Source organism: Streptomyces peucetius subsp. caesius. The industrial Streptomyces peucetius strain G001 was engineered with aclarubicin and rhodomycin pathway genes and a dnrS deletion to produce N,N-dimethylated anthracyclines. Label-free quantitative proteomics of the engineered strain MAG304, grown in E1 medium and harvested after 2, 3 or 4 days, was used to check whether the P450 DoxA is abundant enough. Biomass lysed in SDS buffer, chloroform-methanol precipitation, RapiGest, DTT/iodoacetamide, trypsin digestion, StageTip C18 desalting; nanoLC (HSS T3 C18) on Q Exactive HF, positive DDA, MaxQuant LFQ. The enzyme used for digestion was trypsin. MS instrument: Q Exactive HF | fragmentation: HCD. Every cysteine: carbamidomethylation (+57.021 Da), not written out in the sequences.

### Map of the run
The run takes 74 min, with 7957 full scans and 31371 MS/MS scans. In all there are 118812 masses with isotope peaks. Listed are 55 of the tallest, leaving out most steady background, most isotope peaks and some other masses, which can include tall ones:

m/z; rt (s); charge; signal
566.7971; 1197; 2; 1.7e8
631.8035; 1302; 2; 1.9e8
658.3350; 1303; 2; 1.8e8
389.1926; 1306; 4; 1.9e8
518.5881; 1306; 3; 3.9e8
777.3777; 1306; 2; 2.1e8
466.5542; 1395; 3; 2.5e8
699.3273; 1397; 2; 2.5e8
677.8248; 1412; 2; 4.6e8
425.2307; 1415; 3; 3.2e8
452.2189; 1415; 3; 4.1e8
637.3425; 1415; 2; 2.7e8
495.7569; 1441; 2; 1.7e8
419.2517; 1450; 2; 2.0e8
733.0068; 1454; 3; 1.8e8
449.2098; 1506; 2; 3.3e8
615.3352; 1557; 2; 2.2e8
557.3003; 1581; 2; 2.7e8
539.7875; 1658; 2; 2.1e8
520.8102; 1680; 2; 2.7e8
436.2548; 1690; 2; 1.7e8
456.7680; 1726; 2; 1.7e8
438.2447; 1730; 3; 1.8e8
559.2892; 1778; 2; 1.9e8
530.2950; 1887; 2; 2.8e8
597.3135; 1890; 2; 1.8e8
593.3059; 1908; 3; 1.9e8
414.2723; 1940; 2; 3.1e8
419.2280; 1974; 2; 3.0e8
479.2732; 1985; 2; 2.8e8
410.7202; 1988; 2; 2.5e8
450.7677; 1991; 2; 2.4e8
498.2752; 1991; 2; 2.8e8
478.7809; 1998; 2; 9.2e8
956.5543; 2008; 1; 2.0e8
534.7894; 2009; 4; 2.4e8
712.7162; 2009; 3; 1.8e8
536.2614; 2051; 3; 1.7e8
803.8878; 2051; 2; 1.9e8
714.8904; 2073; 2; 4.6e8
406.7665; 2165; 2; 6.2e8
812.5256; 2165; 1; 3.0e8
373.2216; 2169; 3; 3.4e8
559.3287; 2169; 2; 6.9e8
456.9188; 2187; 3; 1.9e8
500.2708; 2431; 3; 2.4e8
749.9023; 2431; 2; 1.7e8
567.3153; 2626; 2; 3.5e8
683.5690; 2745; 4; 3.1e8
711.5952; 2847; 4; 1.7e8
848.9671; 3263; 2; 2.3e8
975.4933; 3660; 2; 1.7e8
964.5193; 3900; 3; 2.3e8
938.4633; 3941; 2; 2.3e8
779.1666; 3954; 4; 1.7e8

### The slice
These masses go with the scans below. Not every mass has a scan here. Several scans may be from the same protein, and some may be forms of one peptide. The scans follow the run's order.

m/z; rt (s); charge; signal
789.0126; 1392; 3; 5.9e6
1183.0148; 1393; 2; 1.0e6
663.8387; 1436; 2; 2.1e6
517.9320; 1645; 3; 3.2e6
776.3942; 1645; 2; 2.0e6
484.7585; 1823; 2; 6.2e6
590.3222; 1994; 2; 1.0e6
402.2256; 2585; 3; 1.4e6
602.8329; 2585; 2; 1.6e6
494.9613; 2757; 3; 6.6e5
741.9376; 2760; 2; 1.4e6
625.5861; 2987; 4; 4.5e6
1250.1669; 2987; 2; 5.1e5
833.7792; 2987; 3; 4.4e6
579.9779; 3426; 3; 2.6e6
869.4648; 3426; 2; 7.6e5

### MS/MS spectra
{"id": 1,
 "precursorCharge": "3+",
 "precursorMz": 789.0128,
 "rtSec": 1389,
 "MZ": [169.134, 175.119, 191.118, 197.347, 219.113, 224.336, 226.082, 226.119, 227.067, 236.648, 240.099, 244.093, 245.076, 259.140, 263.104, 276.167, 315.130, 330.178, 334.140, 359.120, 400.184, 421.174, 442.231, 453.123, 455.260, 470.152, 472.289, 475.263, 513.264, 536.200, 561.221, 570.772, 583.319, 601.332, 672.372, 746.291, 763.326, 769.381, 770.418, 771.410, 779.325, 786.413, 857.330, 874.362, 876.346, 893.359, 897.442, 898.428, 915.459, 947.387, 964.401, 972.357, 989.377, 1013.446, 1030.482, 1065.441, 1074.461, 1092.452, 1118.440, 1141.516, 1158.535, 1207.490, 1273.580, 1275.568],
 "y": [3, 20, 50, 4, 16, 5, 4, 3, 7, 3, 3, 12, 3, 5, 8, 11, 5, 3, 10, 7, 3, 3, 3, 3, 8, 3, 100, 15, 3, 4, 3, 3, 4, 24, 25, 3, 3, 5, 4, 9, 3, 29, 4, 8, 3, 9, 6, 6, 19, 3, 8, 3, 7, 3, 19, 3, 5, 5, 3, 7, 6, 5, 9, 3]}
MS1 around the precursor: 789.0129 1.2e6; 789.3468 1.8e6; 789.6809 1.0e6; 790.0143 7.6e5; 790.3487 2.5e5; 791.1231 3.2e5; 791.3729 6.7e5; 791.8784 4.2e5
Likeliest peptide: AFDSDKDNAQDQDENAEPVTR
How sure: very high, 99%
Fragment assignments:
  175.119 y1
  276.167 y2
  472.289 y4
  236.648 y4^2
  601.332 y5
  672.372 y6
  786.413 y7
  915.459 y8
  1030.482 y9
  1158.535 y10
  1273.580 y11
  219.113 b2
  334.140 b3
  421.174 b4
  536.200 b5
  779.325 b7
  893.359 b8
  964.401 b9
  1092.452 b10
  1207.490 b11
  259.140 y2-17
  455.260 y4-17
  583.319 y5-18
  769.381 y7-17
  897.442 y8-18
  898.428 y8-17
  1013.446 y9-17
  1141.516 y10-17
  570.772 y10-18^2
  1065.441 y19-17^2
  876.346 b8-17
  1074.461 b10-18
  191.118 a2
  227.067 internal DE-18
  244.093 internal QD
  245.076 internal DE
  263.104 internal FD
  315.130 internal AQD
  359.120 internal DQD

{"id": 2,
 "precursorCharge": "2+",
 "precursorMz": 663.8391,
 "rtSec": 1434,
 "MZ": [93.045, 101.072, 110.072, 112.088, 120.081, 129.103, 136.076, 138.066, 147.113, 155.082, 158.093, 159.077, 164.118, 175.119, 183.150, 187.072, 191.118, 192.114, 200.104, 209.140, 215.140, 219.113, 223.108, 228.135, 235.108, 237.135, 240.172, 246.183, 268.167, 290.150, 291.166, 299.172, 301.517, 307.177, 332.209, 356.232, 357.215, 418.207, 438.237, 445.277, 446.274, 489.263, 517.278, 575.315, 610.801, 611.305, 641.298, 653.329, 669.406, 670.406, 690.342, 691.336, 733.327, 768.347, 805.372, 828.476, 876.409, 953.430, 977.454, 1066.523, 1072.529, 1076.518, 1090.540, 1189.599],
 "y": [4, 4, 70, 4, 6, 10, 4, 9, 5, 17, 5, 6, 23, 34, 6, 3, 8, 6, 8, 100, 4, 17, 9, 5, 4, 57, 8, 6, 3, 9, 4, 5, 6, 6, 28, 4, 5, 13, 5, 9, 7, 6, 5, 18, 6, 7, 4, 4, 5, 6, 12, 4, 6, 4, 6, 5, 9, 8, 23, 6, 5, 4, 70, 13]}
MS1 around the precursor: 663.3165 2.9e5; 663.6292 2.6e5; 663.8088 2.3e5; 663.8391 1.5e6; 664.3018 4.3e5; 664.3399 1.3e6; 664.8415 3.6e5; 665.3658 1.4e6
Likeliest peptide: HVLTADDEATVR
How sure: very high, 99%
Protein: GNAT family N-acetyltransferase (OGH68_24725, A0ABY6IBI6)
Fragment assignments:
  175.119 y1
  446.274 y4
  575.315 y5
  690.342 y6
  805.372 y7
  876.409 y8
  977.454 y9
  1090.540 y10
  1189.599 y11
  237.135 b2
  158.093 y1-17
  1072.529 y10-18
  332.209 b3-18
  209.140 a2
  159.077 internal AD-28
  187.072 internal AD
  215.140 internal LT
  110.072 H immonium
  112.088 R-17 immonium

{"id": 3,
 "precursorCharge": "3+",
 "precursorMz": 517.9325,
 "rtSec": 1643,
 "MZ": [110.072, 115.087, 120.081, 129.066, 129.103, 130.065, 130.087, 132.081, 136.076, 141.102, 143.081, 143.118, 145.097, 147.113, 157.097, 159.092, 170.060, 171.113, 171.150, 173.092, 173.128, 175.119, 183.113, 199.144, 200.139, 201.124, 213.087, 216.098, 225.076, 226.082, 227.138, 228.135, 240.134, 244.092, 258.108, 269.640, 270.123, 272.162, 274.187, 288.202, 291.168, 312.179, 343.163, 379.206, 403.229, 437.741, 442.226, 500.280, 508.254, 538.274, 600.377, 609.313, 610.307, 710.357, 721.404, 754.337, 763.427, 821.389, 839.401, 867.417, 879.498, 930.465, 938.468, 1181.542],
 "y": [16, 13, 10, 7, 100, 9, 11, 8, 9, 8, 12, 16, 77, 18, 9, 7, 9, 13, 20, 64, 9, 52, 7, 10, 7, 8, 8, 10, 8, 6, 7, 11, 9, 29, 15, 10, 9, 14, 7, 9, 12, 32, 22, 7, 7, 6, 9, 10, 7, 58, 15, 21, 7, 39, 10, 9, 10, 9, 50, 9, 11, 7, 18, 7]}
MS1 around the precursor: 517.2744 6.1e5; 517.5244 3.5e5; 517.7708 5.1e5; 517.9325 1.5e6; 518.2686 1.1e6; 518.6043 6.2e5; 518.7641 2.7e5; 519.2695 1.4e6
Likeliest peptide: TAVVDQVETAPEHR
How sure: very high, 99%
Protein: GNAT family N-acetyltransferase (OGH68_24725, A0ABY6IBI6)
Fragment assignments:
  175.119 y1
  312.179 y2
  538.274 y4
  269.640 y4^2
  609.313 y5
  710.357 y6
  839.401 y7
  938.468 y8
  1181.542 y10
  173.092 b2
  272.162 b3
  821.389 y7-18
  145.097 a2
  143.118 internal AV-28
  171.113 internal AV
  171.150 internal VV-28
  199.144 internal VV
  200.139 internal QV-28
  216.098 internal DQ-28
  228.135 internal QV
  244.092 internal DQ
  343.163 internal VDQ
  110.072 H immonium

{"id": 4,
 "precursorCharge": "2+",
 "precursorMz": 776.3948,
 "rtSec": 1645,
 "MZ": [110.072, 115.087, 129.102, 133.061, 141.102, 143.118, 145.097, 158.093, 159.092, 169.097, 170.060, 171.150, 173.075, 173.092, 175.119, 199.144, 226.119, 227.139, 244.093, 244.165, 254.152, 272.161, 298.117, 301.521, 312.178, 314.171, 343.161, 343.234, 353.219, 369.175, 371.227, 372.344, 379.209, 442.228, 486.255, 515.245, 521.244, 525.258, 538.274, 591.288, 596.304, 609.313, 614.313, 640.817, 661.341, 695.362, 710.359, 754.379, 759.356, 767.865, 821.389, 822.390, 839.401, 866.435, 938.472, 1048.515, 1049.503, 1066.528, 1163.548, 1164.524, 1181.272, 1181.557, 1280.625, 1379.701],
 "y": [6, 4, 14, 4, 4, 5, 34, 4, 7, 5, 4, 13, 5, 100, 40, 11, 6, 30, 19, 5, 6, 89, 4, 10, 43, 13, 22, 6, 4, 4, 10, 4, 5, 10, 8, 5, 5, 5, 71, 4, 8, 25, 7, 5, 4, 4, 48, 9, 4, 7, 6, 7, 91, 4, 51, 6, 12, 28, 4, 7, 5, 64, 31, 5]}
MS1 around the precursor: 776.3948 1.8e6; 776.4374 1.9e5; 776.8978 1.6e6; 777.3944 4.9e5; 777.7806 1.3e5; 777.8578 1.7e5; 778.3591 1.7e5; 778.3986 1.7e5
Same neutral mass as scan 3, at another charge and at about the same time. The peaks in common include scan 3's y1, y2, y4, y5, y6, y7, y8 and y10.
Likeliest peptide: TAVVDQVETAPEHR
How sure: very high, 99%
Protein: GNAT family N-acetyltransferase (OGH68_24725, A0ABY6IBI6)
Fragment assignments:
  175.119 y1
  312.178 y2
  538.274 y4
  609.313 y5
  710.359 y6
  839.401 y7
  938.472 y8
  1066.528 y9
  1181.557 y10
  591.288 y10^2
  1280.625 y11
  640.817 y11^2
  1379.701 y12
  173.092 b2
  272.161 b3
  371.227 b4
  486.255 b5
  614.313 b6
  158.093 y1-17
  521.244 y4-17
  821.389 y7-18
  1048.515 y9-18
  1049.503 y9-17
  525.258 y9-17^2
  1163.548 y10-18
  1164.524 y10-17
  254.152 b3-18
  353.219 b4-18
  596.304 b6-18
  145.097 a2
  244.165 a3
  343.234 a4
  141.102 internal AP-28
  169.097 internal AP
  171.150 internal VV-28
  199.144 internal VV
  244.093 internal DQ
  314.171 internal VVD
  343.161 internal VDQ
  442.228 internal VVDQ
  110.072 H immonium

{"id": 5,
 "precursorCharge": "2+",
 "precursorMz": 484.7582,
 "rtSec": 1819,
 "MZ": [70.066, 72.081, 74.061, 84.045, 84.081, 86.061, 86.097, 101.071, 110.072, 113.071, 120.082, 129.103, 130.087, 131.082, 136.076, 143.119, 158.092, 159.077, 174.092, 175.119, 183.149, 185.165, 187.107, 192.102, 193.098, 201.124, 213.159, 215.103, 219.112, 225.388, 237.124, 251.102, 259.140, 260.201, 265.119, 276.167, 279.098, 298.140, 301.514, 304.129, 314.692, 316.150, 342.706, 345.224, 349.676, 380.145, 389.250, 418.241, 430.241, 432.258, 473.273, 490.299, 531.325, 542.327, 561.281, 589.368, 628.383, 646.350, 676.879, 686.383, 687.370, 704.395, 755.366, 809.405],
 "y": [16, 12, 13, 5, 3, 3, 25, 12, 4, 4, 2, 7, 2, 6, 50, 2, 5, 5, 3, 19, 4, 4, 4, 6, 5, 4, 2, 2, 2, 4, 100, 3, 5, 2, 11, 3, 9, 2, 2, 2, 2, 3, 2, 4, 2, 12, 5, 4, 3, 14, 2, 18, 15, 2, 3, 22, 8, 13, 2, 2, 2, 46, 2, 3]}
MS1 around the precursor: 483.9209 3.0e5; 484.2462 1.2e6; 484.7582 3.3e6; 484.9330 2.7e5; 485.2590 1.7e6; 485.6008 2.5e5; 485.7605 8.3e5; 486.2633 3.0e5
Likeliest peptide: TYDVTITR
How sure: very high, 99%
Fragment assignments:
  175.119 y1
  276.167 y2
  389.250 y3
  490.299 y4
  589.368 y5
  704.395 y6
  265.119 b2
  380.145 b3
  158.092 y1-17
  259.140 y2-17
  473.273 y4-17
  686.383 y6-18
  687.370 y6-17
  74.061 a1
  237.124 a2
  187.107 internal DV-28
  201.124 internal VT
  215.103 internal DV
  251.102 internal YD-28
  279.098 internal YD
  298.140 internal DVT-18
  316.150 internal DVT
  72.081 V immonium
  86.097 L/I immonium
  136.076 Y immonium

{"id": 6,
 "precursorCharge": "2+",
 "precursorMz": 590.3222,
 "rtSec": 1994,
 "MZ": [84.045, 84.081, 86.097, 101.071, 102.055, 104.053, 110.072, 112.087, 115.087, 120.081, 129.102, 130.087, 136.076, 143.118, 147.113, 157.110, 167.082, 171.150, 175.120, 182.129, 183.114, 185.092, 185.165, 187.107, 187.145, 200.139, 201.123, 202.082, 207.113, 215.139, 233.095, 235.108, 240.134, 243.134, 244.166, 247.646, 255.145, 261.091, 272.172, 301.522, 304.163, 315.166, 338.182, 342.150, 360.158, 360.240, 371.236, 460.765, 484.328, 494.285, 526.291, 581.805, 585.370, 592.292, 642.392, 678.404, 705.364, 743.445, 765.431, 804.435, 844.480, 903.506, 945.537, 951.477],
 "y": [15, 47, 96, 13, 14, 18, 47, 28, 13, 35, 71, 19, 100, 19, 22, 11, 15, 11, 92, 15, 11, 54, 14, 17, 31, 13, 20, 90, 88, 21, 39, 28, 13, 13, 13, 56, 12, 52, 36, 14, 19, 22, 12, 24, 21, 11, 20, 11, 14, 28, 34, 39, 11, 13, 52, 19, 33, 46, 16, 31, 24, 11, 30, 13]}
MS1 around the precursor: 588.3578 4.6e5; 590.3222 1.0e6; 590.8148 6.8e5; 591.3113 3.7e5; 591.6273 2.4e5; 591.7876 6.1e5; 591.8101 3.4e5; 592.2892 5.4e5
Likeliest peptide: AYTTTGTLVPR
How sure: very high, 99%
Fragment assignments:
  175.120 y1
  272.172 y2
  371.236 y3
  484.328 y4
  585.370 y5
  642.392 y6
  743.445 y7
  844.480 y8
  945.537 y9
  235.108 b2
  157.110 y1-18
  255.145 y2-17
  207.113 a2
  581.805 parent-17^2
  86.097 L/I immonium
  112.087 R-17 immonium
  136.076 Y immonium

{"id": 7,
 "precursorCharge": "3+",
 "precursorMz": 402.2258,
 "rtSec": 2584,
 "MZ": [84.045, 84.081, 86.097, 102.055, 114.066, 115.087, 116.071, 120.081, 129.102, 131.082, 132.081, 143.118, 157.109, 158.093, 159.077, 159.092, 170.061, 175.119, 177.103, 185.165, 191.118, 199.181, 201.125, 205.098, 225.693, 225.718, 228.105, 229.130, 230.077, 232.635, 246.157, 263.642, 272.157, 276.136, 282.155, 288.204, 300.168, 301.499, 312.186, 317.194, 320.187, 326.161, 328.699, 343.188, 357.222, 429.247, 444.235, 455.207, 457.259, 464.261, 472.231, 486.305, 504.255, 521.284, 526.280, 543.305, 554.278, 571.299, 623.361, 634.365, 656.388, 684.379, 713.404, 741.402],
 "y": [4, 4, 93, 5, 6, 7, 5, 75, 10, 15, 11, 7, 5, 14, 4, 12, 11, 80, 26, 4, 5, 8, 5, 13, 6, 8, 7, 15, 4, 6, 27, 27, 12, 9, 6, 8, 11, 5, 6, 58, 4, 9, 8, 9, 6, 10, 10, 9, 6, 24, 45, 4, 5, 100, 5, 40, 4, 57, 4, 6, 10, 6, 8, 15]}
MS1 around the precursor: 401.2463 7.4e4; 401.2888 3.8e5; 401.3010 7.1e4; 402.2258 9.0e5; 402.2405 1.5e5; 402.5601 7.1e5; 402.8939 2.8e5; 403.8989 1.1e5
Likeliest peptide: WREVLGFAAR
How sure: very high, 99%
Fragment assignments:
  175.119 y1
  246.157 y2
  317.194 y3
  464.261 y4
  232.635 y4^2
  521.284 y5
  634.365 y6
  343.188 b2
  472.231 b3
  571.299 b4
  684.379 b5
  741.402 b6
  157.109 y1-18
  158.093 y1-17
  229.130 y2-17
  300.168 y3-17
  504.255 y5-17
  326.161 b2-17
  455.207 b3-17
  228.105 b3-17^2
  554.278 b4-17
  444.235 a3
  543.305 a4
  656.388 a5
  177.103 internal GF-28
  205.098 internal GF
  276.136 internal GFA
  84.045 E-18 immonium
  86.097 L/I immonium
  102.055 E immonium
  120.081 F immonium
  159.092 W immonium

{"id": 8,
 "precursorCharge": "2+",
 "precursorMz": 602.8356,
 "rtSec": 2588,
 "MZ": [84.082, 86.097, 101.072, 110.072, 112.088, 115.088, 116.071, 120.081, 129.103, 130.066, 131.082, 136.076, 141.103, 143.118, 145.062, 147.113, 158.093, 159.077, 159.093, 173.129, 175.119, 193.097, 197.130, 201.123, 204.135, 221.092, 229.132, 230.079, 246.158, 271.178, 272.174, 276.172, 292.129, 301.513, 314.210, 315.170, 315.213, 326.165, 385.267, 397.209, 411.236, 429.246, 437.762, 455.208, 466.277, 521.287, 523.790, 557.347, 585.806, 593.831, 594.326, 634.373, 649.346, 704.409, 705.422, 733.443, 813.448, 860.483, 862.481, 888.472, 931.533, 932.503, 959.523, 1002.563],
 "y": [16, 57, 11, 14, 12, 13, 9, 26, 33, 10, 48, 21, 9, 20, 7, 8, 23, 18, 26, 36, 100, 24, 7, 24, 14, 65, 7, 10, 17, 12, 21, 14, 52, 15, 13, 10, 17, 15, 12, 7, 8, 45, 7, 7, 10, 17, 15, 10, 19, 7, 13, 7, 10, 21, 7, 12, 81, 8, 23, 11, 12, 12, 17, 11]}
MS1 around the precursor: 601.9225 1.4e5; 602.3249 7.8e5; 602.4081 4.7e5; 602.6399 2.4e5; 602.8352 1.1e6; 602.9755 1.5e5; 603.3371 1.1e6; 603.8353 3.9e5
Same neutral mass as scan 7, at another charge and at about the same time. The peaks in common include that scan's y1, y2, y5 and y6.
Likeliest peptide: WREVLGFAAR
How sure: very high, 99%
Fragment assignments:
  175.119 y1
  246.158 y2
  521.287 y5
  634.373 y6
  733.443 y7
  862.481 y8
  888.472 b7
  959.523 b8
  158.093 y1-17
  229.132 y2-17
  326.165 b2-17
  455.208 b3-17
  860.483 a7
  593.831 parent-18^2
  594.326 parent-17^2
  86.097 L/I immonium
  112.088 R-17 immonium
  120.081 F immonium
  159.093 W immonium

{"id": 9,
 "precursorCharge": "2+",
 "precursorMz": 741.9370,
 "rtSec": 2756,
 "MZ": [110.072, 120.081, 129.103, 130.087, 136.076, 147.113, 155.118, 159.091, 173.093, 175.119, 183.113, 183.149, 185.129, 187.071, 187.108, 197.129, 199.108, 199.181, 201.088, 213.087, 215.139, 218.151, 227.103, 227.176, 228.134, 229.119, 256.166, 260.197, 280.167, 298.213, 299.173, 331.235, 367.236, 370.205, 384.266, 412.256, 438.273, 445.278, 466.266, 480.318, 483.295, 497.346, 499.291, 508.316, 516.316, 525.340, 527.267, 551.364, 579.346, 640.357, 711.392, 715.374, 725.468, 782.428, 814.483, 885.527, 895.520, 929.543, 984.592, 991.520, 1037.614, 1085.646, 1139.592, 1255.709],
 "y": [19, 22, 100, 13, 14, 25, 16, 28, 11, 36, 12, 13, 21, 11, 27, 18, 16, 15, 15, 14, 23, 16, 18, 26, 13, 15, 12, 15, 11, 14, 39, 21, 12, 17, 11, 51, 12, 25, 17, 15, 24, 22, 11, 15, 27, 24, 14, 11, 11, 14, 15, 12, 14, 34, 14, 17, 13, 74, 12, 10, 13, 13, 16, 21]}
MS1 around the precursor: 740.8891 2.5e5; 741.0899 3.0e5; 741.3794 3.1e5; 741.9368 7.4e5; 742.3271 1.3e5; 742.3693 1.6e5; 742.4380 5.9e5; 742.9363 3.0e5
Likeliest peptide: KVAAEVAAPTVWLK
How sure: high, 90%
Protein: GNAT family N-acetyltransferase (OGH68_24725, A0ABY6IBI6)
Fragment assignments:
  147.113 y1
  260.197 y2
  814.483 y7
  885.527 y8
  984.592 y9
  1255.709 y12
  499.291 b5
  1037.614 b11
  129.103 y1-18
  130.087 y1-17
  159.091 W immonium
Another precursor seems to contribute: DVQDEIAALSHQR [z=2] - y1 175.119, y4 527.267, y5 640.357, y6 711.392, y7 782.428, y8 895.520, y10 1139.592

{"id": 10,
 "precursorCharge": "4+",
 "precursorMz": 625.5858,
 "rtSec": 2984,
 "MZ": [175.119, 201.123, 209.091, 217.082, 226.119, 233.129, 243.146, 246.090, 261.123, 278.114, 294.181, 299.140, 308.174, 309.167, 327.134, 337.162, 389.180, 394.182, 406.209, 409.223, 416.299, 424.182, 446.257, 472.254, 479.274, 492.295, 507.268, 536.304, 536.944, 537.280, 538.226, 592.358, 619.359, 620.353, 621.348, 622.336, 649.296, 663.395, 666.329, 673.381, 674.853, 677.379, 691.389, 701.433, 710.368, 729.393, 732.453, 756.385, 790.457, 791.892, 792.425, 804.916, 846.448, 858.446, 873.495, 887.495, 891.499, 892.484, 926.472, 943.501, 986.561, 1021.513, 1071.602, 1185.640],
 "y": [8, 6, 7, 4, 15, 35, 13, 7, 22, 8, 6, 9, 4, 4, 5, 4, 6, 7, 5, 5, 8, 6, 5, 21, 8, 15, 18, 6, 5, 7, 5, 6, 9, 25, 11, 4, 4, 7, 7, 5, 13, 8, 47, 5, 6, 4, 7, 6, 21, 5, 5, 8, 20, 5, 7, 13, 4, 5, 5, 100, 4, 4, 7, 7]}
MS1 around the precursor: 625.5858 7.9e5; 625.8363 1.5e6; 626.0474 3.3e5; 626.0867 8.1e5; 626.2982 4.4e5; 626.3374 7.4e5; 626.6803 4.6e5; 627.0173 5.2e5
Likeliest peptide: AGAHGLLAVTPYYNKPPQEGLFR
How sure: very high, 99%
Fragment assignments:
  175.119 y1
  492.295 y4
  846.448 y7
  943.501 y8
  472.254 y8^2
  1071.602 y9
  536.304 y9^2
  1185.640 y10
  674.853 y11^2
  756.385 y12^2
  804.916 y13^2
  536.944 y13^3
  337.162 b4
  394.182 b5
  507.268 b6
  620.353 b7
  691.389 b8
  790.457 b9
  891.499 b10
  446.257 b10^2
  926.472 y8-17
  673.381 b8-18
  873.495 b10-18
  309.167 a4
  479.274 a6
  592.358 a7
  663.395 a8
  201.123 internal VT
  226.119 internal PQ
  233.129 internal PY-28
  243.146 internal NK
  261.123 internal PY
  278.114 internal YN
  299.140 internal YY-28
  308.174 internal HGL
  327.134 internal YY
  406.209 internal YNK
  538.226 internal PYYN
  666.329 internal PYYNK
  537.280 y13^3 iso1

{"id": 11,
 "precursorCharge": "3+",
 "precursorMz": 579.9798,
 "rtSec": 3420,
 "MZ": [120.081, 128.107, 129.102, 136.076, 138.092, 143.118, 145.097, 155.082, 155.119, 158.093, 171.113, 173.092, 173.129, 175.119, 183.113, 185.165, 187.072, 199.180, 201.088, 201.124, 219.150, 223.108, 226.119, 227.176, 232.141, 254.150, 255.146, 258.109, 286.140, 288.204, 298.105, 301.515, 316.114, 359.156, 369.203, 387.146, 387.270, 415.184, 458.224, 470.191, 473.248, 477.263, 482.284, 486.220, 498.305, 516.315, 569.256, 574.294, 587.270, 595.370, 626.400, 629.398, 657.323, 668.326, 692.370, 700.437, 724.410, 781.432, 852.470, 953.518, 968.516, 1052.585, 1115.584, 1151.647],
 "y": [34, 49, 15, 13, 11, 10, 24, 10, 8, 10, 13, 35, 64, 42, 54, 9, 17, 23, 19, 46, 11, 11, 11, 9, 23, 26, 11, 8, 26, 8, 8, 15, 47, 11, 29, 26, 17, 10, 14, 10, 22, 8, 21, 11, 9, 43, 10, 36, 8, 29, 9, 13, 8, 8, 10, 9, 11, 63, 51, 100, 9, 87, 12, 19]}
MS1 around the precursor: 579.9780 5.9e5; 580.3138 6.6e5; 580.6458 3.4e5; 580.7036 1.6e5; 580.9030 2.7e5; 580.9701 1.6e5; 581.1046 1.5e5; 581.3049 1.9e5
Likeliest peptide: VTAEDAVVTAGELLHGR
How sure: very high, 99%
Fragment assignments:
  175.119 y1
  232.141 y2
  369.203 y3
  482.284 y4
  595.370 y5
  724.410 y6
  781.432 y7
  852.470 y8
  953.518 y9
  477.263 y9^2
  1052.585 y10
  1151.647 y11
  201.124 b2
  587.270 b6
  158.093 y1-17
  183.113 b2-18
  254.150 b3-18
  569.256 b6-18
  668.326 b7-18
  173.129 a2
  143.118 internal AV-28
  145.097 internal TA-28
  155.082 internal TA-18
  171.113 internal AV
  173.092 internal TA
  187.072 internal DA
  199.180 internal LL-28
  201.088 internal AE
  227.176 internal LL
  258.109 internal AGE
  286.140 internal DAV
  298.105 internal AED-18
  316.114 internal AED
  359.156 internal TAGE
  415.184 internal EDAV

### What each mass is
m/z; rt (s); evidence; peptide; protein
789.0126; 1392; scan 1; AFDSDKDNAQDQDENAEPVTR; -
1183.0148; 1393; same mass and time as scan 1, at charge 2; AFDSDKDNAQDQDENAEPVTR; -
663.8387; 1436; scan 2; HVLTADDEATVR; GNAT family N-acetyltransferase (A0ABY6IBI6)
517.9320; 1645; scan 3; TAVVDQVETAPEHR; GNAT family N-acetyltransferase (A0ABY6IBI6)
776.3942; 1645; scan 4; TAVVDQVETAPEHR; GNAT family N-acetyltransferase (A0ABY6IBI6)
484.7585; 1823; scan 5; TYDVTITR; -
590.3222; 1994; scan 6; AYTTTGTLVPR; -
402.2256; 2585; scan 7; WREVLGFAAR; -
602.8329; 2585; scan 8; WREVLGFAAR; -
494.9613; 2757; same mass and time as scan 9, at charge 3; KVAAEVAAPTVWLK; GNAT family N-acetyltransferase (A0ABY6IBI6)
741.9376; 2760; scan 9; KVAAEVAAPTVWLK; GNAT family N-acetyltransferase (A0ABY6IBI6)
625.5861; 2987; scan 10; AGAHGLLAVTPYYNKPPQEGLFR; -
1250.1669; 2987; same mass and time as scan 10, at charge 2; AGAHGLLAVTPYYNKPPQEGLFR; -
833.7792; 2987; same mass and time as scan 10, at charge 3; AGAHGLLAVTPYYNKPPQEGLFR; -
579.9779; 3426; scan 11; VTAEDAVVTAGELLHGR; -
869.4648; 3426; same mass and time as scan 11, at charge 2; VTAEDAVVTAGELLHGR; -

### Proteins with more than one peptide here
- Scans 2, 3, 4 and 9: 3 peptides of GNAT family N-acetyltransferase (OGH68_24725, A0ABY6IBI6). These scans cover residues 46-71 and 145-158 of its 215 residues.